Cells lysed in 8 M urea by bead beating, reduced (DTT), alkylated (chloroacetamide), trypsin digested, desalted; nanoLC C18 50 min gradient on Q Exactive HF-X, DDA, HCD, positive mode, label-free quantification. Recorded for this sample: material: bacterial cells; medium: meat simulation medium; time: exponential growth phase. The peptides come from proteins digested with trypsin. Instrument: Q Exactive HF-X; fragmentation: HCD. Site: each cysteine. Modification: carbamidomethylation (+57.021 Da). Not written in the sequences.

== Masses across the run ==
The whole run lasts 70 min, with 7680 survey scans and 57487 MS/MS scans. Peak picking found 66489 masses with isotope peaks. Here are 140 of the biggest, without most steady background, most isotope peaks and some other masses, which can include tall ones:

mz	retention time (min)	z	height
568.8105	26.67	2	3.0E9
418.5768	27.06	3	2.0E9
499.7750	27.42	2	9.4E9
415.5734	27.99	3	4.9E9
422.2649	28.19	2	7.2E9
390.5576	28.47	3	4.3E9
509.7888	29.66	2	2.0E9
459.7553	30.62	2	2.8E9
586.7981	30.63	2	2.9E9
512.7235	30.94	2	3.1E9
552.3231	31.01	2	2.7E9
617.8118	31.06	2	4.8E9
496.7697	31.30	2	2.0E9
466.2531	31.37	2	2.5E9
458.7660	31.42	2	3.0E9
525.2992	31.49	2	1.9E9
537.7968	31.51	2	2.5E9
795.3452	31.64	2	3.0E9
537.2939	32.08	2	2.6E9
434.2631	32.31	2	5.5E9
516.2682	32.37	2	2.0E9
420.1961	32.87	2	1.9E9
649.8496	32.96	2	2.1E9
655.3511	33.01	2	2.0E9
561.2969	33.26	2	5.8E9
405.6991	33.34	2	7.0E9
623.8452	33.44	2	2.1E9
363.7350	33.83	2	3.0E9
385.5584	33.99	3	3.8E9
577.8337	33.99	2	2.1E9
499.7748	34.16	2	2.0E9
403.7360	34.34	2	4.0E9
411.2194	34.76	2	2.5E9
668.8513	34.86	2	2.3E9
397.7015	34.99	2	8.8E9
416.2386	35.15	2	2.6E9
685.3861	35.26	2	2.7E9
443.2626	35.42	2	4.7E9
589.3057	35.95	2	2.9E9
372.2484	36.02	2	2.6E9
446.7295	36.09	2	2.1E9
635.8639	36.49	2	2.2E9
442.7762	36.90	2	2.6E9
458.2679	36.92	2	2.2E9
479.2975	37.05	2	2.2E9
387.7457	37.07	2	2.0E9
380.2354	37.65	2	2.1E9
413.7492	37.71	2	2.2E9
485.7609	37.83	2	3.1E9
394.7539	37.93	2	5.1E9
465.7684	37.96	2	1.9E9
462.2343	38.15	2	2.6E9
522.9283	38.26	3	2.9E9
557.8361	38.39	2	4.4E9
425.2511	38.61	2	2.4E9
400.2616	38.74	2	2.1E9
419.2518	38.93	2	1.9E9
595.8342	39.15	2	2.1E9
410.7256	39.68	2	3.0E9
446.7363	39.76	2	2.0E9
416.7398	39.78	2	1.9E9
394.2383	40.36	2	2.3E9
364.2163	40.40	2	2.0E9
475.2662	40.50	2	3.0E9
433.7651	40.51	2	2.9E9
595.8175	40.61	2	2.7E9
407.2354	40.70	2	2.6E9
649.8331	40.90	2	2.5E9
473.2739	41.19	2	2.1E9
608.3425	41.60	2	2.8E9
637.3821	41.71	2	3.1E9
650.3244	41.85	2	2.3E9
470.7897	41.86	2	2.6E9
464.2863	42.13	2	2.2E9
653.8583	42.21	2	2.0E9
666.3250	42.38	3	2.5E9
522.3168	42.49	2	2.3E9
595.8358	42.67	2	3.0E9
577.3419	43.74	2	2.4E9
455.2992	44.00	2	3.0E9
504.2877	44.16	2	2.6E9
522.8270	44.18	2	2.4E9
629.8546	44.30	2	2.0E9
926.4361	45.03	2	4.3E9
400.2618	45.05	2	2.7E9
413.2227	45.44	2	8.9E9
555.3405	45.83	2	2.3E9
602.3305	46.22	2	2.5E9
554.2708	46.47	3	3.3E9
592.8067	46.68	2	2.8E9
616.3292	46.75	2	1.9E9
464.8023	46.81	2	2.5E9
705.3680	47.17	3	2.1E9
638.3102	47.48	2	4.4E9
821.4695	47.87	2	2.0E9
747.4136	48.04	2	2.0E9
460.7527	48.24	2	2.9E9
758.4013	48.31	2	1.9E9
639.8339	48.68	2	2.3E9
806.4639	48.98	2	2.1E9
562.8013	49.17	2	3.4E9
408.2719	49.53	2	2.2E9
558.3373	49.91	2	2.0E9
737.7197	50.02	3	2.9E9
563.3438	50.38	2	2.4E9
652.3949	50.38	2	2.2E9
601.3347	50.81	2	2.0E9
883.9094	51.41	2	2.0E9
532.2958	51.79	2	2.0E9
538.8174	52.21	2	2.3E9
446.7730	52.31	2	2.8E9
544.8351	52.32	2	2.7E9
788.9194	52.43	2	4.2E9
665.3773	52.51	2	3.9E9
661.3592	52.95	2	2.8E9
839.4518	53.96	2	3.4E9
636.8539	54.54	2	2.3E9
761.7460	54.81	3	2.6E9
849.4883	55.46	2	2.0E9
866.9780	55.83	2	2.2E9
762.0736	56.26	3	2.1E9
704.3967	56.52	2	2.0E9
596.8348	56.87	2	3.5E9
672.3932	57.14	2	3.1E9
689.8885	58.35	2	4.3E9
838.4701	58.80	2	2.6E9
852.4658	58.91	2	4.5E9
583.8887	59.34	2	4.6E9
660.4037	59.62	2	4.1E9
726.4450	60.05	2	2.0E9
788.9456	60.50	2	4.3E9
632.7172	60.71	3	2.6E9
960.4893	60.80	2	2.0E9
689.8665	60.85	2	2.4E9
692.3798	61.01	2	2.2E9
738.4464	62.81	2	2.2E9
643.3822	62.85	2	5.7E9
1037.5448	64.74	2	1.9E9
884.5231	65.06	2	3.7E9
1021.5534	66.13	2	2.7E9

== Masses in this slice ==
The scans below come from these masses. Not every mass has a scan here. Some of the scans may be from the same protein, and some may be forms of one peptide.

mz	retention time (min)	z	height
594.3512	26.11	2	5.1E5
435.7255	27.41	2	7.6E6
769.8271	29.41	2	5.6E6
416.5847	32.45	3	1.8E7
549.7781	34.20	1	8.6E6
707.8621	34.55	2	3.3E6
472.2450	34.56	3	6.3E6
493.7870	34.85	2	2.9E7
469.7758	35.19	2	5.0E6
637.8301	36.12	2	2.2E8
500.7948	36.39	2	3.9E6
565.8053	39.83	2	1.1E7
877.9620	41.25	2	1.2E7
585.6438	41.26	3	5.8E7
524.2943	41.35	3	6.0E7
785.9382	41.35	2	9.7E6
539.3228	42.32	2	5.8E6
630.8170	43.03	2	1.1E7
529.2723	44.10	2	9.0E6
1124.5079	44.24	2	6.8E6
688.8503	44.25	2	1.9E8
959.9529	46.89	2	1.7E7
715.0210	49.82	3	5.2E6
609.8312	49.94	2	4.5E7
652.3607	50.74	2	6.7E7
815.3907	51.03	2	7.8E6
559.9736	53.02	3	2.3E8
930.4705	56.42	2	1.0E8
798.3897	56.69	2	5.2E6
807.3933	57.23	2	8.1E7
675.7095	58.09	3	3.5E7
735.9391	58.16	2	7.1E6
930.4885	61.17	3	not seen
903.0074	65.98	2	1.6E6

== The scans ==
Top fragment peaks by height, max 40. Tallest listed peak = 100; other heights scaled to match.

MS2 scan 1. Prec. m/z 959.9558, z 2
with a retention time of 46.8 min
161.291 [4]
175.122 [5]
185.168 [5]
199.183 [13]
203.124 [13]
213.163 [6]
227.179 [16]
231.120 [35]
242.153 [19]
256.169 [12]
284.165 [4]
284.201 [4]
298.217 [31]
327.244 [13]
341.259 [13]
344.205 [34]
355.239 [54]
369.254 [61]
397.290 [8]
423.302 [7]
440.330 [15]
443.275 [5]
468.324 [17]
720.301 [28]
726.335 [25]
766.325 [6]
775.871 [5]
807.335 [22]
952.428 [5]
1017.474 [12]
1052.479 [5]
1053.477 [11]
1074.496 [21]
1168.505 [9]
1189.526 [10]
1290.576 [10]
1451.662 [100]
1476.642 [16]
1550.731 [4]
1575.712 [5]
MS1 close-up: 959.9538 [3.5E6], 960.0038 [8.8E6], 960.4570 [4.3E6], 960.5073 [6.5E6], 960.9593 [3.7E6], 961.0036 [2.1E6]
Assignment: MVIVGETDGPISPCGACR
Confidence: 99%
From: Cytidine deaminase (cdd, A0A1D2LUU6)
Assigned peaks: b2 (231.120), b3 (344.205), y6 (720.301), y7 (807.335), y10 (1074.496), y14 (1476.642), a2 (203.124), y9 (1017.474), y12 (1290.576), y11 (1189.526), y1 (175.122), b4 (443.275), y15 (1575.712)
Probable co-eluting peptide: LIAAVPSVDTSVCSQESR, charge 2, m/z 959.99; its peaks: b2 (227.179), b3 (298.217), b4 (369.254), b5 (468.324), y6 (766.325), y8 (952.428), y9 (1053.477), y10 (1168.505), y13 (1451.662), y14 (1550.731)

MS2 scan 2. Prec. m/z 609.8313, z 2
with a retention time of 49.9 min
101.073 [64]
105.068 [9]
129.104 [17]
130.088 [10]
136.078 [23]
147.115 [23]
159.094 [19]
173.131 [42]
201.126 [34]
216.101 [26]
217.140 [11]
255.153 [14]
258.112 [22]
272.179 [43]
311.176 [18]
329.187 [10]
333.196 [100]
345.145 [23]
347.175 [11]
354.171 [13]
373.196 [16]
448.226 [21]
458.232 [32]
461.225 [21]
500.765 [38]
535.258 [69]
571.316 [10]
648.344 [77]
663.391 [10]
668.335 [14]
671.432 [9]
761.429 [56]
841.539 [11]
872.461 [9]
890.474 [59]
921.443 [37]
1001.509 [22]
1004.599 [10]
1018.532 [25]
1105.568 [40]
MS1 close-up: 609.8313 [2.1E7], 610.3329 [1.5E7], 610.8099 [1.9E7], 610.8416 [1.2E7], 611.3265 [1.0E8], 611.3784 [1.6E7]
Assignment: LSQEILSDWK
Confidence: 99%
From: Inositol 2-dehydrogenase/D-chiro-inositol 3-dehydrogenase (iolG, A0A2X0QQ73)
Assigned peaks: y2 (333.196), y5 (648.344), y4 (535.258), Q immonium (101.073), y7 (890.474), y6 (761.429), a2 (173.131), y9 (1105.568), y8-H2O++ (500.765), b2 (201.126), b4 (458.232), int(SQ) (216.101), y8 (1018.532), y1 (147.115), int(SQE) (345.145), int(QE) (258.112), y8-NH3 (1001.509), y3 (448.226), W immonium (159.094), b3-H2O (311.176), y1-H2O (129.104), y1-NH3 (130.088), b5 (571.316), b3 (329.187), y7-H2O (872.461)

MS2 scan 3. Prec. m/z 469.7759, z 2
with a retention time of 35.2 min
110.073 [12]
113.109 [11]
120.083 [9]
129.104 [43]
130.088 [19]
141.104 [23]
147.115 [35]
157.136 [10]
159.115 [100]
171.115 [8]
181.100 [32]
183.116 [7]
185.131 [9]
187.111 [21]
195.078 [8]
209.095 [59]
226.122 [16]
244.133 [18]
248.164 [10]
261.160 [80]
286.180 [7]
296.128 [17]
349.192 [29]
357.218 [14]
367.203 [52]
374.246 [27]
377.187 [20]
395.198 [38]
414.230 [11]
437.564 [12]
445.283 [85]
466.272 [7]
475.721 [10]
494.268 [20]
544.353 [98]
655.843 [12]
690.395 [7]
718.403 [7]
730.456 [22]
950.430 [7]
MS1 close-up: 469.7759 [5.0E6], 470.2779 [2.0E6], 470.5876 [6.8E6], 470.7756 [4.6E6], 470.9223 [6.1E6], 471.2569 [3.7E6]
Assignment: (-18.01)-EPSVVAINK
Confidence: 75%
From: Cell shape-determining protein MreB (mreB, A0A1D2KDI7), if the peptide is right
Assigned peaks: int(SV-CO) (159.115), y5 (544.353), y4 (445.283), y2 (261.160), b2 (209.095), a4 (367.203), y1-H2O (129.104), b4 (395.198), y1 (147.115), a2 (181.100), y3 (374.246), y7 (730.456), int(SV) (187.111), b5 (494.268), b4-H2O (377.187), y1-NH3 (130.088), y2-NH3 (244.133), b3 (296.128), y3-NH3 (357.218), int(AI-CO) (157.136), int(AI) (185.131), int(VA) (171.115), a5 (466.272), int(SVV) (286.180)

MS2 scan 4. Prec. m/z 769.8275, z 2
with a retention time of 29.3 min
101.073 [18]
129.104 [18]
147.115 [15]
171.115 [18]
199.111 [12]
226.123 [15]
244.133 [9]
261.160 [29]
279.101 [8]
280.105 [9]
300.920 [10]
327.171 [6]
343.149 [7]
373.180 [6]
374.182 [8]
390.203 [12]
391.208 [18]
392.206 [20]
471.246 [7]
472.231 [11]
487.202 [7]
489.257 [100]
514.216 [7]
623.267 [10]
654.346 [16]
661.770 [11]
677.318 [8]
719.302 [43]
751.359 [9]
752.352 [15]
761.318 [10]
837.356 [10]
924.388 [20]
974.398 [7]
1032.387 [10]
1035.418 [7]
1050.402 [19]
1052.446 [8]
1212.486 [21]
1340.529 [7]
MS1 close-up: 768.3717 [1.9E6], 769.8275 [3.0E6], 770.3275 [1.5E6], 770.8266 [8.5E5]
Assignment: TPQCQSCGMPMNK
Confidence: 99%
From: Putative zinc ribbon domain-containing protein (BTBSAS_50074, A0A1D2L4Q4)
Assigned peaks: y4 (489.257), y12++ (719.302), y2 (261.160), y10 (1212.486), y3 (392.206), y8 (924.388), b9 (1050.402), Q immonium (101.073), y1-H2O (129.104), a2 (171.115), int(PQ) (226.123), y1 (147.115), b2 (199.111), y4-NH3 (472.231), y11-H2O++ (661.770), parent-NH3++ (761.318), y7 (837.356), b9-H2O (1032.387), y2-NH3 (244.133), y9 (1052.446), y6 (677.318), b4 (487.202), int(PQCQ) (514.216), int(PMN) (343.149), y9-NH3 (1035.418), y4-H2O (471.246), y11 (1340.529), b3 (327.171)

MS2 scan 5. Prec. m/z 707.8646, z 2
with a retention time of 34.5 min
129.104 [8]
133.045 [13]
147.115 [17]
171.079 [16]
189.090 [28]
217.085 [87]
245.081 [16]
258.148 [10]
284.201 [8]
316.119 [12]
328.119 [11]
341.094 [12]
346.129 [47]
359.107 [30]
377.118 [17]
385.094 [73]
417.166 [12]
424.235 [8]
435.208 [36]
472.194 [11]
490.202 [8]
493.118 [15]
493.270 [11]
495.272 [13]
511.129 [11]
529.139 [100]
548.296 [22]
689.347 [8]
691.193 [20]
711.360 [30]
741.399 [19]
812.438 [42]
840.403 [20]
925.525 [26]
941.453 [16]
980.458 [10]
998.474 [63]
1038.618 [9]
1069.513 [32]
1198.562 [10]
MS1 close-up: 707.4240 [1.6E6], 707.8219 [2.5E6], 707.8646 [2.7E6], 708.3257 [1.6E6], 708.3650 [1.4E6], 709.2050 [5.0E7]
Assignment: ESCLLATEQHVK
Confidence: 99%
From: Putative metal-dependent HD phosphohydrolase (BTBSAS_20056, A0A2X0QCG2)
Assigned peaks: b2 (217.085), y7 (812.438), b3-H2O (359.107), a2 (189.090), y8 (925.525), y6 (741.399), b3 (377.118), y1 (147.115), C(cam) immonium (133.045), b4-H2O (472.194), y9 (1038.618), y1-H2O (129.104), b4 (490.202)
Probable co-eluting peptide: TDEAGTEYLCQK, charge 2, m/z 707.82; its peaks: b3 (346.129), b4 (417.166), y3 (435.208), y4 (548.296), y5 (711.360), y6 (840.403), y7 (941.453), y8 (998.474), y9 (1069.513), y10 (1198.562)

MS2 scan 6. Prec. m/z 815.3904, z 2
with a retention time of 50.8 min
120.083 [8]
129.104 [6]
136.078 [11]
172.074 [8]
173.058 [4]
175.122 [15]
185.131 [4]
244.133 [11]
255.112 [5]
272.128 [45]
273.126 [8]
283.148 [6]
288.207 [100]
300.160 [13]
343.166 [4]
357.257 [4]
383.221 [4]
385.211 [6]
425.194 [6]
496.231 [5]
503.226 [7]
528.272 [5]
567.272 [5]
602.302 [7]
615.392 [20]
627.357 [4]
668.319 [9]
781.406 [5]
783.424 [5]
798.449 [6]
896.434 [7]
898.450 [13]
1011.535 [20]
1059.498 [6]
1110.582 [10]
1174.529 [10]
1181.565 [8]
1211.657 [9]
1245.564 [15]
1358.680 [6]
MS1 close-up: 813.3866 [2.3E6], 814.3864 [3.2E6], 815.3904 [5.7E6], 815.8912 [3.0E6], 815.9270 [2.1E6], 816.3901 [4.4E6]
Assignment: DGVIADYDITAAMM(+15.99)K
Confidence: 55%
Could also be: DGVIADYDITAAM(+15.99)MK, probability 45%
The fragments leave the site open.
From: Cell shape-determining protein MreB (mreB, A0A1D2KDI7)
Assigned peaks for the first candidate: b3 (272.128), y11 (1245.564), int(IAD) (300.160), Y immonium (136.078), a3 (244.133), y10 (1174.529), y6 (668.319), y11-CH4SO (1181.565), y8 (896.434), b4 (385.211), y9 (1059.498), y3 (425.194), y1-H2O (129.104), y5 (567.272), y4 (496.231), y7 (781.406), b2 (173.058)

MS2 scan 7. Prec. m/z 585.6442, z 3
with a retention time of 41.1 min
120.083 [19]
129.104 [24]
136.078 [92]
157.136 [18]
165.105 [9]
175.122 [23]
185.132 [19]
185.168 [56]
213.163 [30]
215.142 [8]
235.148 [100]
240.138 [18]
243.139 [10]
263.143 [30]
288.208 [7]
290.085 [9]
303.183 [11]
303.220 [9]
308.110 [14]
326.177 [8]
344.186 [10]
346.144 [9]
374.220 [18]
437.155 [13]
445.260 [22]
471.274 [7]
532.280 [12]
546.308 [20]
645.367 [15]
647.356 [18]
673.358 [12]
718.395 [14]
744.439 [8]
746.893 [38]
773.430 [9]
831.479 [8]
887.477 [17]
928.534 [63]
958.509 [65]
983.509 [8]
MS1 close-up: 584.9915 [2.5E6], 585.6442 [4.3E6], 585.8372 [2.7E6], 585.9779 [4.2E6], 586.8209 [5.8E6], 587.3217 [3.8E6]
Assignment: YVFCEKPLATTAAGAR
Confidence: 99%
From: Inositol 2-dehydrogenase/D-chiro-inositol 3-dehydrogenase (iolG, A0A2X0QQ73)
Assigned peaks: a2 (235.148), Y immonium (136.078), y10 (928.534), y14++ (746.893), b2 (263.143), y1 (175.122), y5 (445.260), y6 (546.308), int(LA) (185.132), F immonium (120.083), y4 (374.220), int(LA-CO) (157.136), y7 (647.356), int(FC) (308.110), y8 (718.395), int(FCE) (437.155), y13++ (673.358), y3 (303.183), int(CE) (290.085), y9 (831.479)
Probable co-eluting peptide: VIANQIDEIR, charge 2, m/z 585.84; its peaks: b2 (213.163), y2 (288.208), y4 (532.280), y5 (645.367), y6 (773.430), y8 (958.509)

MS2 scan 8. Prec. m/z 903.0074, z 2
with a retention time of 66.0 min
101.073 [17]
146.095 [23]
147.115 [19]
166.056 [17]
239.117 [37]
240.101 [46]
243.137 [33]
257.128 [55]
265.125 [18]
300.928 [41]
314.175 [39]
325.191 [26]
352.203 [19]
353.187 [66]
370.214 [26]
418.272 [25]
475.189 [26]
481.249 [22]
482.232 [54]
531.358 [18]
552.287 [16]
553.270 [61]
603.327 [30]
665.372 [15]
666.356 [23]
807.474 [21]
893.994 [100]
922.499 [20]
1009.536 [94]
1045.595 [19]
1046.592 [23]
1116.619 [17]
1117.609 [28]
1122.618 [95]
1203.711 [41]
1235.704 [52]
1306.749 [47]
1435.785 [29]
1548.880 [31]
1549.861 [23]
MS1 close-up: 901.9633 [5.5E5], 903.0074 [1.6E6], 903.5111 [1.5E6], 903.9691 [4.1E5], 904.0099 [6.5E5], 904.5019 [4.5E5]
Assignment: QQLEALLSDFELSAIK
Confidence: 90%
From: Hydroxymethylpyrimidine/phosphomethylpyrimidine kinase (thiD, A0A2X0RQJ5)
Assigned peaks: parent-H2O++ (893.994), y10 (1122.618), y9 (1009.536), b3-NH3 (353.187), b5-NH3 (553.270), b2 (257.128), b4-NH3 (482.232), y11 (1235.704), y12 (1306.749), b2-NH3 (240.101), int(LEA) (314.175), b2-H2O (239.117), int(LE) (243.137), y14 (1548.880), y13 (1435.785), b3 (370.214), y4 (418.272), b6-NH3 (666.356), b4-H2O (481.249), y7 (807.474), y8 (922.499), y1 (147.115), b3-H2O (352.203), y5 (531.358), a1 (101.073), b5-H2O (552.287), b6-H2O (665.372)

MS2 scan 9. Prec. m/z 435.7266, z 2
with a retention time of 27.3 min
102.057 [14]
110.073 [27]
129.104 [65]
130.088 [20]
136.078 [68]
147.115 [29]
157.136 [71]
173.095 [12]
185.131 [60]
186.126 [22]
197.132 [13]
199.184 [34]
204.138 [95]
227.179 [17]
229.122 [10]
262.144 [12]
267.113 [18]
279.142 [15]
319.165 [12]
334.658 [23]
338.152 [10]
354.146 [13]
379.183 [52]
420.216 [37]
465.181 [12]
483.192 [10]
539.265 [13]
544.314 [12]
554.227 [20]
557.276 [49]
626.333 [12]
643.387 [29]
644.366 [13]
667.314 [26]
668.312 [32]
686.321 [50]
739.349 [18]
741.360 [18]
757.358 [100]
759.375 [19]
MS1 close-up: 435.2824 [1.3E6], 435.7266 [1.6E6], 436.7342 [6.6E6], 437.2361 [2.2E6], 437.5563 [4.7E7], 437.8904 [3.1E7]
Assignment: EAHDTLGK
Confidence: 98%
From: Replication restart protein PriA (priA, A0A2R8A0P2, Carnobacterium divergens)
Assigned peaks: y2 (204.138), y1-H2O (129.104), y1 (147.115), H immonium (110.073), b6 (667.314), y2-H2O (186.126), b5 (554.227), y1-NH3 (130.088), a1 (102.057), int(HDT) (354.146), a2 (173.095), b3 (338.152)

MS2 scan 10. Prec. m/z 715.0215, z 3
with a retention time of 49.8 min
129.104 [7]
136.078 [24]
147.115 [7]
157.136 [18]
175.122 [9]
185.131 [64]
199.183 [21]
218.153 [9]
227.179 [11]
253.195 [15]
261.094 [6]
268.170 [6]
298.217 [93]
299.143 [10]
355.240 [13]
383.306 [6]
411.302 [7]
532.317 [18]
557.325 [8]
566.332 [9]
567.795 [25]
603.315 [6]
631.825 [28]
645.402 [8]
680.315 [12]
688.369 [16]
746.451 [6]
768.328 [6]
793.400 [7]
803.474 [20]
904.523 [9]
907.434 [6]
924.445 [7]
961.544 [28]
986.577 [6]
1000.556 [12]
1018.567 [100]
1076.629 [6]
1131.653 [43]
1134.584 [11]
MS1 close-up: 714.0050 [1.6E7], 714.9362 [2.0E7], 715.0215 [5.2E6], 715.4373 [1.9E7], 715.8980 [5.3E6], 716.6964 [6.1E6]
Assignment: (-17.03)-QAIDNNEIGAPLMLHCAHR
Confidence: 90%
From: Inositol 2-dehydrogenase/D-chiro-inositol 3-dehydrogenase (iolG, A0A2X0QQ73)
Assigned peaks: y11++ (631.825), y9++ (567.795), y12++ (688.369), y5 (680.315), y9 (1134.584), y1 (175.122), y6 (793.400), y7 (924.445), b17-H2O++ (907.434), y10++ (603.315), a3 (268.170), b7 (768.328)
Probable co-eluting peptide: ALIIGGTGTIGSAVAK, charge 2, m/z 714.94; its peaks: y1 (147.115), b2 (185.131), y2 (218.153), b3 (298.217), b4 (411.302), y6 (532.317), y7 (645.402), y8 (746.451), y9 (803.474), y10 (904.523), y11 (961.544), y12 (1018.567), y13 (1131.653)

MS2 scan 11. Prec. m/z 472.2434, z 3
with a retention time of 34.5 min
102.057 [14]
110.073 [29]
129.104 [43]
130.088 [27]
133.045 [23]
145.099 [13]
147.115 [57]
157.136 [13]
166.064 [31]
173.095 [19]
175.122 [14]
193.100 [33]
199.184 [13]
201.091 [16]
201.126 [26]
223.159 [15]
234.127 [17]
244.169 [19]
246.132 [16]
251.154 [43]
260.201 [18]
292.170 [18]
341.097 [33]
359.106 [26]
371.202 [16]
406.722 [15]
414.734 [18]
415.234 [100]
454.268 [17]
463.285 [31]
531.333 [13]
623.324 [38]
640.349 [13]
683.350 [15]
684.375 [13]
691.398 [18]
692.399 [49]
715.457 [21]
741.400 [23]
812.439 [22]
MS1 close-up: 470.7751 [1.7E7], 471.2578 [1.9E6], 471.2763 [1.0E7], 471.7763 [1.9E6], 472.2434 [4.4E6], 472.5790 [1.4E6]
The same neutral mass as scan 5, in a different charge state and at about the same time. Recurring here: scan 5's y1, y6 and y7.
Assignment: ESCLLATEQHVK
Confidence: 90%
From: Putative metal-dependent HD phosphohydrolase (BTBSAS_20056, A0A2X0QCG2)
Assigned peaks: y1 (147.115), y1-H2O (129.104), y5-NH3 (623.324), H immonium (110.073), y1-NH3 (130.088), b3-H2O (359.106), C(cam) immonium (133.045), y6 (741.400), y7 (812.439), y6++ (371.202), y7++ (406.722), a1 (102.057), y5 (640.349)

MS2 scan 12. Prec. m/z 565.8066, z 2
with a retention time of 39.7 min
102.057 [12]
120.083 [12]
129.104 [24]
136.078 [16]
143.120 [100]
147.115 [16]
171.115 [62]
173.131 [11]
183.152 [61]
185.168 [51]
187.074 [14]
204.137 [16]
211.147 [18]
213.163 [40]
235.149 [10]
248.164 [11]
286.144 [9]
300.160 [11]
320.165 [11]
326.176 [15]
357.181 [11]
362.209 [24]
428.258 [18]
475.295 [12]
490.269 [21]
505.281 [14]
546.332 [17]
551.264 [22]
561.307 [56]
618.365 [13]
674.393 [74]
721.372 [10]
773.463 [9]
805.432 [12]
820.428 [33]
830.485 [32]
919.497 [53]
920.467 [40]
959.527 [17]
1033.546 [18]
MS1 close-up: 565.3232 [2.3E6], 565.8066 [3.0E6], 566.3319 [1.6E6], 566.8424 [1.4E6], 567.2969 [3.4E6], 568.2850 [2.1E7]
Assignment: PLDCVAIGTGK
Confidence: 99%
From: Cell shape-determining protein MreB (mreB, A0A1D2KDI7)
Assigned peaks: a2 (183.152), y9 (920.467), y4 (362.209), y1-H2O (129.104), y10 (1033.546), b2 (211.147), y6 (546.332), y1 (147.115), y2 (204.137), b3 (326.176), y5 (475.295), y8 (805.432)

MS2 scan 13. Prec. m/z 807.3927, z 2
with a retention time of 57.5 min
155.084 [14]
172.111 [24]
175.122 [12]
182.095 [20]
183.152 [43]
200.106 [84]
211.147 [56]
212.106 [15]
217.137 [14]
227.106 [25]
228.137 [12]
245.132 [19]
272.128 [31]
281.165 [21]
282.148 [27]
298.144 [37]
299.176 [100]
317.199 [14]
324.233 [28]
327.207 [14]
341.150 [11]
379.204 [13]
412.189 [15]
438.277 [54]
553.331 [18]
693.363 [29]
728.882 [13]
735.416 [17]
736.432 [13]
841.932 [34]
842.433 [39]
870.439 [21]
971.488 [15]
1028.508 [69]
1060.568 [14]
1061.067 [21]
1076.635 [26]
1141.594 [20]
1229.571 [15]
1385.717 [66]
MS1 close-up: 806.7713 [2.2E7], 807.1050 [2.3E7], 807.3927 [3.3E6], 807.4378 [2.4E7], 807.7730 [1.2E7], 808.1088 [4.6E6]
Assignment: DGVIADYDITAAMMK
Confidence: 60%
From: Cell shape-determining protein MreB (mreB, A0A1D2KDI7), if the peptide is right
Assigned peaks: b3 (272.128), y11 (1229.571)

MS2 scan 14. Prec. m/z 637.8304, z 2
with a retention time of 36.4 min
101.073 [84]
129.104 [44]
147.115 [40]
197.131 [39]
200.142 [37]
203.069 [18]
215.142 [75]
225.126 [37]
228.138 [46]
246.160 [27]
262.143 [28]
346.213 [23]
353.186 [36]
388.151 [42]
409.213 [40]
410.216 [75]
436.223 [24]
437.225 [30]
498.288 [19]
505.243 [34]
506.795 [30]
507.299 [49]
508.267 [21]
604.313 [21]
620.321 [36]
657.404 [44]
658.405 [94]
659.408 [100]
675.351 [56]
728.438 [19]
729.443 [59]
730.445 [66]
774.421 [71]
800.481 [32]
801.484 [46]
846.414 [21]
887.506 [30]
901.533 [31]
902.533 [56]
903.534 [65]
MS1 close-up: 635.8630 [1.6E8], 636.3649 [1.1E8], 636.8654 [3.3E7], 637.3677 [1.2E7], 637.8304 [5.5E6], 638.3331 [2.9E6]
Assignment: DSGQIVAVGSDAR
Confidence: 99%
From: Cell shape-determining protein MreB (mreB, A0A1D2KDI7)
Assigned peaks: Q immonium (101.073), y8 (774.421), y7 (675.351), b4 (388.151), y5 (505.243), y9 (887.506), y2 (246.160), y6 (604.313), b2 (203.069)

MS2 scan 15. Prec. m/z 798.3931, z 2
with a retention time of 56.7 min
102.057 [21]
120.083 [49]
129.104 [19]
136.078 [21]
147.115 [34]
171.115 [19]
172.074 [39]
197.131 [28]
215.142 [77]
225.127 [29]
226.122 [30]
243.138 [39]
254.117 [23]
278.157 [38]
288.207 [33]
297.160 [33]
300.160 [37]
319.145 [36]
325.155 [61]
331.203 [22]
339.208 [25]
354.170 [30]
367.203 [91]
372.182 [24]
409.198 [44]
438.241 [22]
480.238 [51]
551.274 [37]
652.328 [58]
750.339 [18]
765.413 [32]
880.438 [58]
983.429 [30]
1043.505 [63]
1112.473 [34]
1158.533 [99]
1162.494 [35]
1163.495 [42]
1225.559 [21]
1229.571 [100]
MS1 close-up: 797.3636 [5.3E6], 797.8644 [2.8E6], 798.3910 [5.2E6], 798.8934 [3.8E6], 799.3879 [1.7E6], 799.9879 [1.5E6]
Assignment: D(-18.01)GVIADYDITAAMMK
Confidence: 85%
From: Cell shape-determining protein MreB (mreB, A0A1D2KDI7)
Assigned peaks: y11 (1229.571), y10 (1158.533), b4 (367.203), int(IT) (215.142), y9 (1043.505), y8 (880.438), y6 (652.328), y4 (480.238), y3 (409.198), y2 (278.157), int(IAD) (300.160), y5 (551.274), y1 (147.115), y7 (765.413), a3 (226.122), int(IT-H2O) (197.131), a4 (339.208), b3 (254.117), b5 (438.241), Y immonium (136.078), y1-H2O (129.104)

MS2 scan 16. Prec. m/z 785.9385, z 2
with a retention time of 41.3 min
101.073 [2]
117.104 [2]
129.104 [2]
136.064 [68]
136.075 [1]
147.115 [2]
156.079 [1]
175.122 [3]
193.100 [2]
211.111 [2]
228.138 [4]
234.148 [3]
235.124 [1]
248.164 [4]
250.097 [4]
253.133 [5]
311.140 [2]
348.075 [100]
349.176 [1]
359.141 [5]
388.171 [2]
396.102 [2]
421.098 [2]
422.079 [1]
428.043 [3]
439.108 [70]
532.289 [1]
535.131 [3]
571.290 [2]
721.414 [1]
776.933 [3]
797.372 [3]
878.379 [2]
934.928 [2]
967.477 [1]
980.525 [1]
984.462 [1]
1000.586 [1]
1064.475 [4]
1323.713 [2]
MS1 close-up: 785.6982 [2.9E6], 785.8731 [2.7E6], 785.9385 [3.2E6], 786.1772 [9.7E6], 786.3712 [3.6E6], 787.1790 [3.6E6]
Assignment: EGLRDPQIATLETK
Confidence: 90%
From: Inositol 2-dehydrogenase/D-chiro-inositol 3-dehydrogenase (iolG, A0A2X0QQ73)
Assigned peaks: y2 (248.164), parent-H2O++ (776.933), b5 (571.290), y1 (147.115), b12 (1323.713), y1-H2O (129.104), Q immonium (101.073), b10-H2O++ (532.289), y13++ (721.414), y9 (1000.586), b9 (980.525)

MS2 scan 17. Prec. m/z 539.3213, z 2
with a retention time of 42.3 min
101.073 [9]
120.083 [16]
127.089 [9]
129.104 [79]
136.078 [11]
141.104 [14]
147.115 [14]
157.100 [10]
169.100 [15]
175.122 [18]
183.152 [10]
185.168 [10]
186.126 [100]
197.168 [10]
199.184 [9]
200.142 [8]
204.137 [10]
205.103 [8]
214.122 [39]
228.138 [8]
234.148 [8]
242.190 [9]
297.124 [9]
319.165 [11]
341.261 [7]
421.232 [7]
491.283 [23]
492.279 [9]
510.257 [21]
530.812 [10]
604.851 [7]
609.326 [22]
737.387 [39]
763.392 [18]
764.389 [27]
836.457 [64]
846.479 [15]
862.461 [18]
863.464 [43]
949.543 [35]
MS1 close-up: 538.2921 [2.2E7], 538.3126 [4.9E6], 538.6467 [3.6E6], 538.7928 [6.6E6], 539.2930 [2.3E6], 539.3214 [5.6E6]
Assignment: KLVQVGFMR
Confidence: 99%
From: Inositol 2-dehydrogenase/D-chiro-inositol 3-dehydrogenase (iolG, A0A2X0QQ73)
Assigned peaks: y7 (836.457), y6 (737.387), y8 (949.543), y5 (609.326), y4 (510.257), y1 (175.122), F immonium (120.083), parent-NH3++ (530.812), Q immonium (101.073), b2 (242.190), b3 (341.261)

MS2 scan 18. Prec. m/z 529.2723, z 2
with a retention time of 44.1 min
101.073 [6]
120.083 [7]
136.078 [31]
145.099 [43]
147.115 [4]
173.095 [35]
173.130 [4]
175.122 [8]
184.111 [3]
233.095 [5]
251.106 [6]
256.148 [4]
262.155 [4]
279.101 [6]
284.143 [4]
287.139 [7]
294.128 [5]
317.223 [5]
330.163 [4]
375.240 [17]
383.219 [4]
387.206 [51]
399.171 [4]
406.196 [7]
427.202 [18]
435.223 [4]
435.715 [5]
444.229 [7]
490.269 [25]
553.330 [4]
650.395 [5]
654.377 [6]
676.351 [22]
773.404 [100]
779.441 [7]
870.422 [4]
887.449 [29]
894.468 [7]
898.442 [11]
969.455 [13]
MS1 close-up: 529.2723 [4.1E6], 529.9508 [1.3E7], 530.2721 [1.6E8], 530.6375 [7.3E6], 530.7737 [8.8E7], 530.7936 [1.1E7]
Assignment: YDEGYLGLK
Confidence: 90%
From: Inositol 2-dehydrogenase/D-chiro-inositol 3-dehydrogenase (iolG, A0A2X0QQ73)
Assigned peaks: Y immonium (136.078), y8 (894.468), y7 (779.441), a2 (251.106), b2 (279.101), y3 (317.223), y6 (650.395), y1 (147.115)
Probable co-eluting peptide: TANPWDLSR, charge 2, m/z 530.27; its peaks: b2 (173.095), y1 (175.122), y2 (262.155), b3 (287.139), y3 (375.240), y4 (490.269), y5 (676.351), y6 (773.404), y7 (887.449)

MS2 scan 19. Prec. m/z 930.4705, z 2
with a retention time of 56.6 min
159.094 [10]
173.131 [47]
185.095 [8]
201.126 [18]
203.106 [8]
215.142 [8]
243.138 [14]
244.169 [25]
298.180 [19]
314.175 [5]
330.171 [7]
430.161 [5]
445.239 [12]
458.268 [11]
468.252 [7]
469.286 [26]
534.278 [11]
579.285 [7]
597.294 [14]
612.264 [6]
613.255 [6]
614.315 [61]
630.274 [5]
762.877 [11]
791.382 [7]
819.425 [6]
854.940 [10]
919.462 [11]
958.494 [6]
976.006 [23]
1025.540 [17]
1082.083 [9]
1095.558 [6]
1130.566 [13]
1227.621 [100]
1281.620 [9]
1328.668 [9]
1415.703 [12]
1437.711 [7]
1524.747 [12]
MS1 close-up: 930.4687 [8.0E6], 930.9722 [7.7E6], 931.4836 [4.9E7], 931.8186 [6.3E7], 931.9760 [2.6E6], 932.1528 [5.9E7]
Assignment: TTLESTPPELAADIMDR
Confidence: 90%
From: Cell shape-determining protein MreB (mreB, A0A1D2KDI7)
Assigned peaks: y11 (1227.621), y11++ (614.315), b3-H2O (298.180), int(LE) (243.138), int(PELAAD) (597.294), y10 (1130.566), b4 (445.239), y13 (1415.703), y4 (534.278), y12 (1328.668), b2 (203.106), int(TL) (215.142), b2-H2O (185.095), y7 (791.382), int(LES) (330.171), int(ELA) (314.175)

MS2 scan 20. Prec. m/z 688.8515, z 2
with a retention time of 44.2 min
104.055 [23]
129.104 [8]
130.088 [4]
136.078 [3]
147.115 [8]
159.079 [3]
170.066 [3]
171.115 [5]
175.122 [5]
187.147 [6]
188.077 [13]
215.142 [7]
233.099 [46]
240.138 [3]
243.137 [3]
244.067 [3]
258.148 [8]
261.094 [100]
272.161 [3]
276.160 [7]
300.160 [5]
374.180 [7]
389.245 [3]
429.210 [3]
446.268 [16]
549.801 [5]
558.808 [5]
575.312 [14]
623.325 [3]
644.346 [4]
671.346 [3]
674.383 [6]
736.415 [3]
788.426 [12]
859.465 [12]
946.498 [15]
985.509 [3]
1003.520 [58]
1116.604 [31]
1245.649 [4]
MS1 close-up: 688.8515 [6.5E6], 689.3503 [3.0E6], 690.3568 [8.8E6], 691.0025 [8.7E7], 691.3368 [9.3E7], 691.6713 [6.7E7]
Assignment: MEIGSANVEGLEK
Confidence: 99%
From: Cell shape-determining protein MreB (mreB, A0A1D2KDI7)
Assigned peaks: b2 (261.094), y10 (1003.520), a2 (233.099), y11 (1116.604), M immonium (104.055), y4 (446.268), y9 (946.498), y5 (575.312), y7 (788.426), y8 (859.465), y1 (147.115), y1-H2O (129.104), y2-H2O (258.148), y2 (276.160), int(EI-CO) (215.142), b3 (374.180), y6 (674.383), int(IG) (171.115), y11++ (558.808), int(EIG) (300.160), y11-H2O++ (549.801), y12 (1245.649), y1-NH3 (130.088), y12++ (623.325), y10-H2O (985.509), int(EI) (243.137), y3 (389.245), int(SA) (159.079)

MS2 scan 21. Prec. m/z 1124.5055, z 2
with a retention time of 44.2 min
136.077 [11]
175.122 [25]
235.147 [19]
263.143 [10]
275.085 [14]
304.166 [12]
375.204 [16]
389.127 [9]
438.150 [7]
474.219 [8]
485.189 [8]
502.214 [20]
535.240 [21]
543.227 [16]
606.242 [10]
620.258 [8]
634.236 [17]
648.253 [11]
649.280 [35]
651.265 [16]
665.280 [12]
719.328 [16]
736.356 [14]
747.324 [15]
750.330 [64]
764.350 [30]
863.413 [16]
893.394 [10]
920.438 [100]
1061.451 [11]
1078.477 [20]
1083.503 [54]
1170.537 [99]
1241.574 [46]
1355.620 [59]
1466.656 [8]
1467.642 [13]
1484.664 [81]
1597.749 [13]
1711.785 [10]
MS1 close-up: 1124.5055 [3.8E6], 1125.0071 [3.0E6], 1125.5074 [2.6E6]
Assignment: VYGGCNIENASYGLTNCAER
Confidence: 99%
From: Cytidine deaminase (cdd, A0A1D2LUU6)
Assigned peaks: y8 (920.438), y10 (1170.537), y13 (1484.664), y6 (750.330), y12 (1355.620), y9 (1083.503), y11 (1241.574), y5 (649.280), b7 (764.350), y1 (175.122), y4 (535.240), b10 (1078.477), a2 (235.147), b6-NH3 (634.236), y7 (863.413), y3 (375.204), b6 (651.265), b7-NH3 (747.324), a7 (736.356), int(CN) (275.085), y14 (1597.749), y13-NH3 (1467.642), y2 (304.166), b10-NH3 (1061.451), Y immonium (136.077), y15 (1711.785), b2 (263.143), b8 (893.394), int(GGCN) (389.127), y13-H2O (1466.656), int(YGGC) (438.150)

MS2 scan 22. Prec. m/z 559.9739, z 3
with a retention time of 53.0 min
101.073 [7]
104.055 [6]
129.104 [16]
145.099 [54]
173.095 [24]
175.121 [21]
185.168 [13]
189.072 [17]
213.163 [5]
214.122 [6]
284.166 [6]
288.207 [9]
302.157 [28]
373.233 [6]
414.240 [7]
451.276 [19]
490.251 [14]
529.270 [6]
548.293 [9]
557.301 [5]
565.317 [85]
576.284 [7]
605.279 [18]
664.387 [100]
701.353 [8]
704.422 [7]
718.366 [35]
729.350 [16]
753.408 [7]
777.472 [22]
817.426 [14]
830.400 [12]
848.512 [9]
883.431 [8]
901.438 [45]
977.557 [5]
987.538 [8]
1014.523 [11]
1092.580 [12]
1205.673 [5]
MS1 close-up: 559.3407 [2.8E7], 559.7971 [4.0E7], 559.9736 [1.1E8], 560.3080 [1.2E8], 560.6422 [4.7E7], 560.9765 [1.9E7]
Assignment: TAGDKLDEAIVNYIR
Confidence: 99%
From: Cell shape-determining protein MreB (mreB, A0A1D2KDI7)
Assigned peaks: y5 (664.387), y4 (565.317), a2 (145.099), b9 (901.438), b2 (173.095), y6 (777.472), y1 (175.121), y3 (451.276), int(IV-CO) (185.168), b8 (830.400), y9 (1092.580), b10 (1014.523), y2 (288.207), y7 (848.512), y4-NH3 (548.293), b7 (701.353), b9-H2O (883.431), y13++ (753.408), int(GDKL) (414.240), int(VN) (214.122), int(IV) (213.163), y8 (977.557), y10 (1205.673), b11++ (557.301)
Probable co-eluting peptide: MGLVLDMSPR, charge 2, m/z 559.80; its peaks: b2 (189.072), b3 (302.157), y4 (490.251), y5 (605.279), y6 (718.366), y9 (987.538)

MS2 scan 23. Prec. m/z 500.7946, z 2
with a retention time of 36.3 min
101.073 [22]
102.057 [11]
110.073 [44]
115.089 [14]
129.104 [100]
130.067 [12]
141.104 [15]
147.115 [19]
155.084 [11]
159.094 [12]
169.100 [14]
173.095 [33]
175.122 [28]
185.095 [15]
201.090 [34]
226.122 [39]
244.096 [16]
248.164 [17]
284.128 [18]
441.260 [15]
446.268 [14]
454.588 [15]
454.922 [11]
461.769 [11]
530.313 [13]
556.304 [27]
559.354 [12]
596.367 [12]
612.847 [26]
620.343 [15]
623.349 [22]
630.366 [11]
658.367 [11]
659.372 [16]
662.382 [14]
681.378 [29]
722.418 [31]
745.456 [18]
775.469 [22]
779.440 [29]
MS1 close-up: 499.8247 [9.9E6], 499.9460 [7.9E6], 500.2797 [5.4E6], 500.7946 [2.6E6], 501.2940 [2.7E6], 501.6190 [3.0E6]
Assignment: PQIATLETK
Confidence: 75%
From: Inositol 2-dehydrogenase/D-chiro-inositol 3-dehydrogenase (iolG, A0A2X0QQ73), if the peptide is right
Assigned peaks: y1-H2O (129.104), b2 (226.122), Q immonium (101.073), y7 (775.469), y1 (147.115), y2 (248.164), y6 (662.382), E immonium (102.057)

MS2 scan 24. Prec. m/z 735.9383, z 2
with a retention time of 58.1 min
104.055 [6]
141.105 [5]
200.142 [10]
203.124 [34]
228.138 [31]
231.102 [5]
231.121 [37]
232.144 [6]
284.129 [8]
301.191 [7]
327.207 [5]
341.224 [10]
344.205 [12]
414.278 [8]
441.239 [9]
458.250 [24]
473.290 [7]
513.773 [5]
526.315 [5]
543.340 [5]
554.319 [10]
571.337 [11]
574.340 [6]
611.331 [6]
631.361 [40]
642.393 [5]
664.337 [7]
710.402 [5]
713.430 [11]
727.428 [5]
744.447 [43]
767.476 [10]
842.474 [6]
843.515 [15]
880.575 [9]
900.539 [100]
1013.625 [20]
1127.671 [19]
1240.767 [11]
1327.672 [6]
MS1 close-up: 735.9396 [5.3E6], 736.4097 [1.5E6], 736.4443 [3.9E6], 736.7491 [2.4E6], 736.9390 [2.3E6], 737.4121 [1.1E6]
Assignment: MVLNIGVIGTGAIGR
Confidence: 99%
From: Inositol 2-dehydrogenase/D-chiro-inositol 3-dehydrogenase (iolG, A0A2X0QQ73)
Assigned peaks: y10 (900.539), y8 (744.447), y7 (631.361), b2 (231.121), a2 (203.124), int(LN) (228.138), b4 (458.250), y11 (1013.625), y12 (1127.671), y9 (843.515), b3 (344.205), b5 (571.337), int(LNI) (341.224), int(LN-CO) (200.142), y5 (473.290), y2 (232.144), y6 (574.340), M immonium (104.055), b6-NH3 (611.331), int(VLN) (327.207), b7-NH3 (710.402), b7 (727.428), a5 (543.340)

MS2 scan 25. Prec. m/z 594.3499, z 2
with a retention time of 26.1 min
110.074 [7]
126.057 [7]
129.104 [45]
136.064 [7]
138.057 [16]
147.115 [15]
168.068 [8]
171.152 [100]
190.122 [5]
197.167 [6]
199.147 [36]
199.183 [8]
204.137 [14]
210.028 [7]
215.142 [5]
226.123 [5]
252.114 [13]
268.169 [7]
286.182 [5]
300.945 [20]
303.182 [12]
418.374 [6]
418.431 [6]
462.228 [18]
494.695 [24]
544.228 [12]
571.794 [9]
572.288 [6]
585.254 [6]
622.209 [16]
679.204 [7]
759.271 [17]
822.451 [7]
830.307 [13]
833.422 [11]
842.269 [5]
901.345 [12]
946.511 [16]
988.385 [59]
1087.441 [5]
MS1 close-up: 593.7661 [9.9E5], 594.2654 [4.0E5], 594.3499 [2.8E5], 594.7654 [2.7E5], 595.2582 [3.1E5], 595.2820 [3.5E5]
Assignment: KIISNNNSIGK
Confidence: 80%
From: MepB protein (BTBSAS_60089, A0A1D2LGJ7), if the peptide is right
Assigned peaks: y9 (946.511), y1 (147.115), y2 (204.137), y8 (833.422)

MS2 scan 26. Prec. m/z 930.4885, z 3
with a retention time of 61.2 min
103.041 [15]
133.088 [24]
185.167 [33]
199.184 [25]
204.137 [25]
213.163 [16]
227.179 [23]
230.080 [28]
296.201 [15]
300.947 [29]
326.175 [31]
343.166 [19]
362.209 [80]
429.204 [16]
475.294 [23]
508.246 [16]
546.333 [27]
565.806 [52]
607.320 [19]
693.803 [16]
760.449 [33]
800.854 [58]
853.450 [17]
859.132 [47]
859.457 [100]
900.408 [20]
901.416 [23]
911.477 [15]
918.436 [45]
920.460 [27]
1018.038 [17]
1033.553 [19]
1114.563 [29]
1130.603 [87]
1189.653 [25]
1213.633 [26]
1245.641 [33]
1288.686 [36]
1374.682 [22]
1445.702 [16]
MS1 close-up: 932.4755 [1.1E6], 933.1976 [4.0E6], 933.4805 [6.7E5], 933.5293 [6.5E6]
Assignment: LISEETNMP(+15.99)VVIAEDPLDCVAIGTGK via the M+2 peak
Confidence: 65%
Could also be: LISEETNM(+15.99)PVVIAEDPLDCVAIGTGK via the M+2 peak, probability 25%
The fragments leave the site open.
From: Cell shape-determining protein MreB (mreB, A0A1D2KDI7)
Assigned peaks for the first candidate: y11 (1130.603), y4 (362.209), y11++ (565.806), b8 (918.436), y12 (1245.641), int(VI-CO) (185.167), int(DPL) (326.175), y6 (546.333), y9 (920.460), a2 (199.184), y2 (204.137), b8-NH3 (901.416), b2 (227.179), y5 (475.294), y13 (1374.682), y10 (1033.553), int(IAED) (429.204), int(VI) (213.163), b3-H2O (296.201)

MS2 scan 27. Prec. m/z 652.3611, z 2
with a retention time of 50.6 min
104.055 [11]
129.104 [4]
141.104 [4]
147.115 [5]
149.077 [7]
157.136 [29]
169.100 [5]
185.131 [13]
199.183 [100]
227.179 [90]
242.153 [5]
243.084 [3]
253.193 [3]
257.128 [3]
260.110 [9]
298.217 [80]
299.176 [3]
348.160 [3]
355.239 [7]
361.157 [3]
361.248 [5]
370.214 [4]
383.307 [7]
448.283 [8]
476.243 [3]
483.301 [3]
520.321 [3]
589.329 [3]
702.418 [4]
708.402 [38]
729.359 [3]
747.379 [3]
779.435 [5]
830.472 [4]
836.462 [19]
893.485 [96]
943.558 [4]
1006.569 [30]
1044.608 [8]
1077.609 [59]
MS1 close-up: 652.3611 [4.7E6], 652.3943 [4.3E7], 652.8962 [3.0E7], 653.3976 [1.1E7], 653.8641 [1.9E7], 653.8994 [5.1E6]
Assignment: MQTLQLIEEAK
Confidence: 90%
From: Cytidine deaminase (cdd, A0A1D2LUU6)
Assigned peaks: M immonium (104.055), b2 (260.110), y9 (1044.608), y1 (147.115), y6 (702.418), y7 (830.472), y8 (943.558), y1-H2O (129.104), b2-NH3 (243.084), y4 (476.243), y5 (589.329), b3 (361.157)
Probable co-eluting peptide: LIAIGGAPYSTLK, charge 2, m/z 652.39; its peaks: b2 (227.179), b3 (298.217), y3 (361.248), y4 (448.283), y6 (708.402), y8 (836.462), y9 (893.485), y10 (1006.569), y11 (1077.609)

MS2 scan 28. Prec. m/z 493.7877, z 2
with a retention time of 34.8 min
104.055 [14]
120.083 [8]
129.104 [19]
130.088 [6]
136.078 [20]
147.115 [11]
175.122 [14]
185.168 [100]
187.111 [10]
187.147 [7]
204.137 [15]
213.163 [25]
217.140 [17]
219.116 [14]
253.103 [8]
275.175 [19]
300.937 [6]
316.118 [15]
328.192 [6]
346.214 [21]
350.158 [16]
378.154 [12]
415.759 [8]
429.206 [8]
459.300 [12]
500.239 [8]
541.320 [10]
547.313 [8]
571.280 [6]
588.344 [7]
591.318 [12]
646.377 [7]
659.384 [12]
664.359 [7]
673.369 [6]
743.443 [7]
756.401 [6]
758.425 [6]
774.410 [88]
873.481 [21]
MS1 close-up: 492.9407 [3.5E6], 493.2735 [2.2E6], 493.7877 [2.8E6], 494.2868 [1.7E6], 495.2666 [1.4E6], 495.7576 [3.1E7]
Assignment: IVDAEIAAGK
Confidence: 99%
From: Inositol 2-dehydrogenase/D-chiro-inositol 3-dehydrogenase (iolG, A0A2X0QQ73)
Assigned peaks: a2 (185.168), y8 (774.410), b2 (213.163), y9 (873.481), y4 (346.214), y1-H2O (129.104), y3 (275.175), y2 (204.137), int(DAE) (316.118), y7 (659.384), y5 (459.300), y1 (147.115), y2-NH3 (187.111), int(DAEI) (429.206), y6 (588.344), b3 (328.192), y1-NH3 (130.088), y8-H2O (756.401)

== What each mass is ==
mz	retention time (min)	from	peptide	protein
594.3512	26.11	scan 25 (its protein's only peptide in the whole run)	KIISNNNSIGK (uncertain)	MepB protein (A0A1D2LGJ7), if the peptide is right (rests on one peptide)
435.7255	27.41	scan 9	EAHDTLGK	priA
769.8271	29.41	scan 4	TPQCQSCGMPMNK	Putative zinc ribbon domain-containing protein (A0A1D2L4Q4)
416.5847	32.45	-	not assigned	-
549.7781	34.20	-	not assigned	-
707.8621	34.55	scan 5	ESCLLATEQHVK	Putative metal-dependent HD phosphohydrolase (A0A2X0QCG2)
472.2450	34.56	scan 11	ESCLLATEQHVK	Putative metal-dependent HD phosphohydrolase (A0A2X0QCG2)
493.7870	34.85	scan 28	IVDAEIAAGK	iolG
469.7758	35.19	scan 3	(-18.01)-EPSVVAINK (uncertain)	mreB, if the peptide is right
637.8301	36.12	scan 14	DSGQIVAVGSDAR	mreB
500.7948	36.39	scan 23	PQIATLETK (uncertain)	iolG, if the peptide is right
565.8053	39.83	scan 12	PLDCVAIGTGK	mreB
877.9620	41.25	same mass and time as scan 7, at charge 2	YVFCEKPLATTAAGAR	iolG
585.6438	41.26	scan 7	YVFCEKPLATTAAGAR	iolG
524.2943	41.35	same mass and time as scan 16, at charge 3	EGLRDPQIATLETK	iolG
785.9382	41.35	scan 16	EGLRDPQIATLETK	iolG
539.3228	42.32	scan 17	KLVQVGFMR	iolG
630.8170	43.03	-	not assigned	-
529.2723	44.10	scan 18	YDEGYLGLK	iolG
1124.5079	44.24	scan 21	VYGGCNIENASYGLTNCAER	cdd
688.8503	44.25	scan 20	MEIGSANVEGLEK	mreB
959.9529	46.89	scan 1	MVIVGETDGPISPCGACR	cdd
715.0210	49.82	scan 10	(-17.03)-QAIDNNEIGAPLMLHCAHR	iolG
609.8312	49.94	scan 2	LSQEILSDWK	iolG
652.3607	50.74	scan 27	MQTLQLIEEAK	cdd
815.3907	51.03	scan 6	DGVIADYDITAAMM(+15.99)K (site uncertain)	mreB
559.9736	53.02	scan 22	TAGDKLDEAIVNYIR	mreB
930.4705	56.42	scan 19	TTLESTPPELAADIMDR	mreB
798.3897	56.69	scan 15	D(-18.01)GVIADYDITAAMMK	mreB
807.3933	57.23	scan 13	DGVIADYDITAAMMK (uncertain)	mreB, if the peptide is right
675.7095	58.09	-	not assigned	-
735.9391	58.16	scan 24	MVLNIGVIGTGAIGR	iolG
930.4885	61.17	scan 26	LISEETNMP(+15.99)VVIAEDPLDCVAIGTGK via the M+2 peak (site uncertain)	mreB
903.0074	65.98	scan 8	QQLEALLSDFELSAIK	thiD

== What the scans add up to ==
- Scans 1, 21 and 27: 3 peptides of Cytidine deaminase (cdd, A0A1D2LUU6). These scans cover residues 1-11, 37-56 and 73-90 of its 131 residues.
- Scans 2, 7, 10, 16, 17, 18, 24 and 28: 8 peptides of Inositol 2-dehydrogenase/D-chiro-inositol 3-dehydrogenase (iolG, A0A2X0QQ73). These scans cover residues 1-15, 92-107, 109-127, 129-156, 205-218 and 264-273 of its 337 residues. Scan 23 may belong here too.
- Scans 6, 12, 14, 15, 19, 20, 22 and 26: 7 peptides of Cell shape-determining protein MreB (mreB, A0A1D2KDI7). These scans cover residues 40-52, 70-84, 180-194, 211-223, 265-281 and 298-323 of its 338 residues. Scans 3 and 13 may belong here too.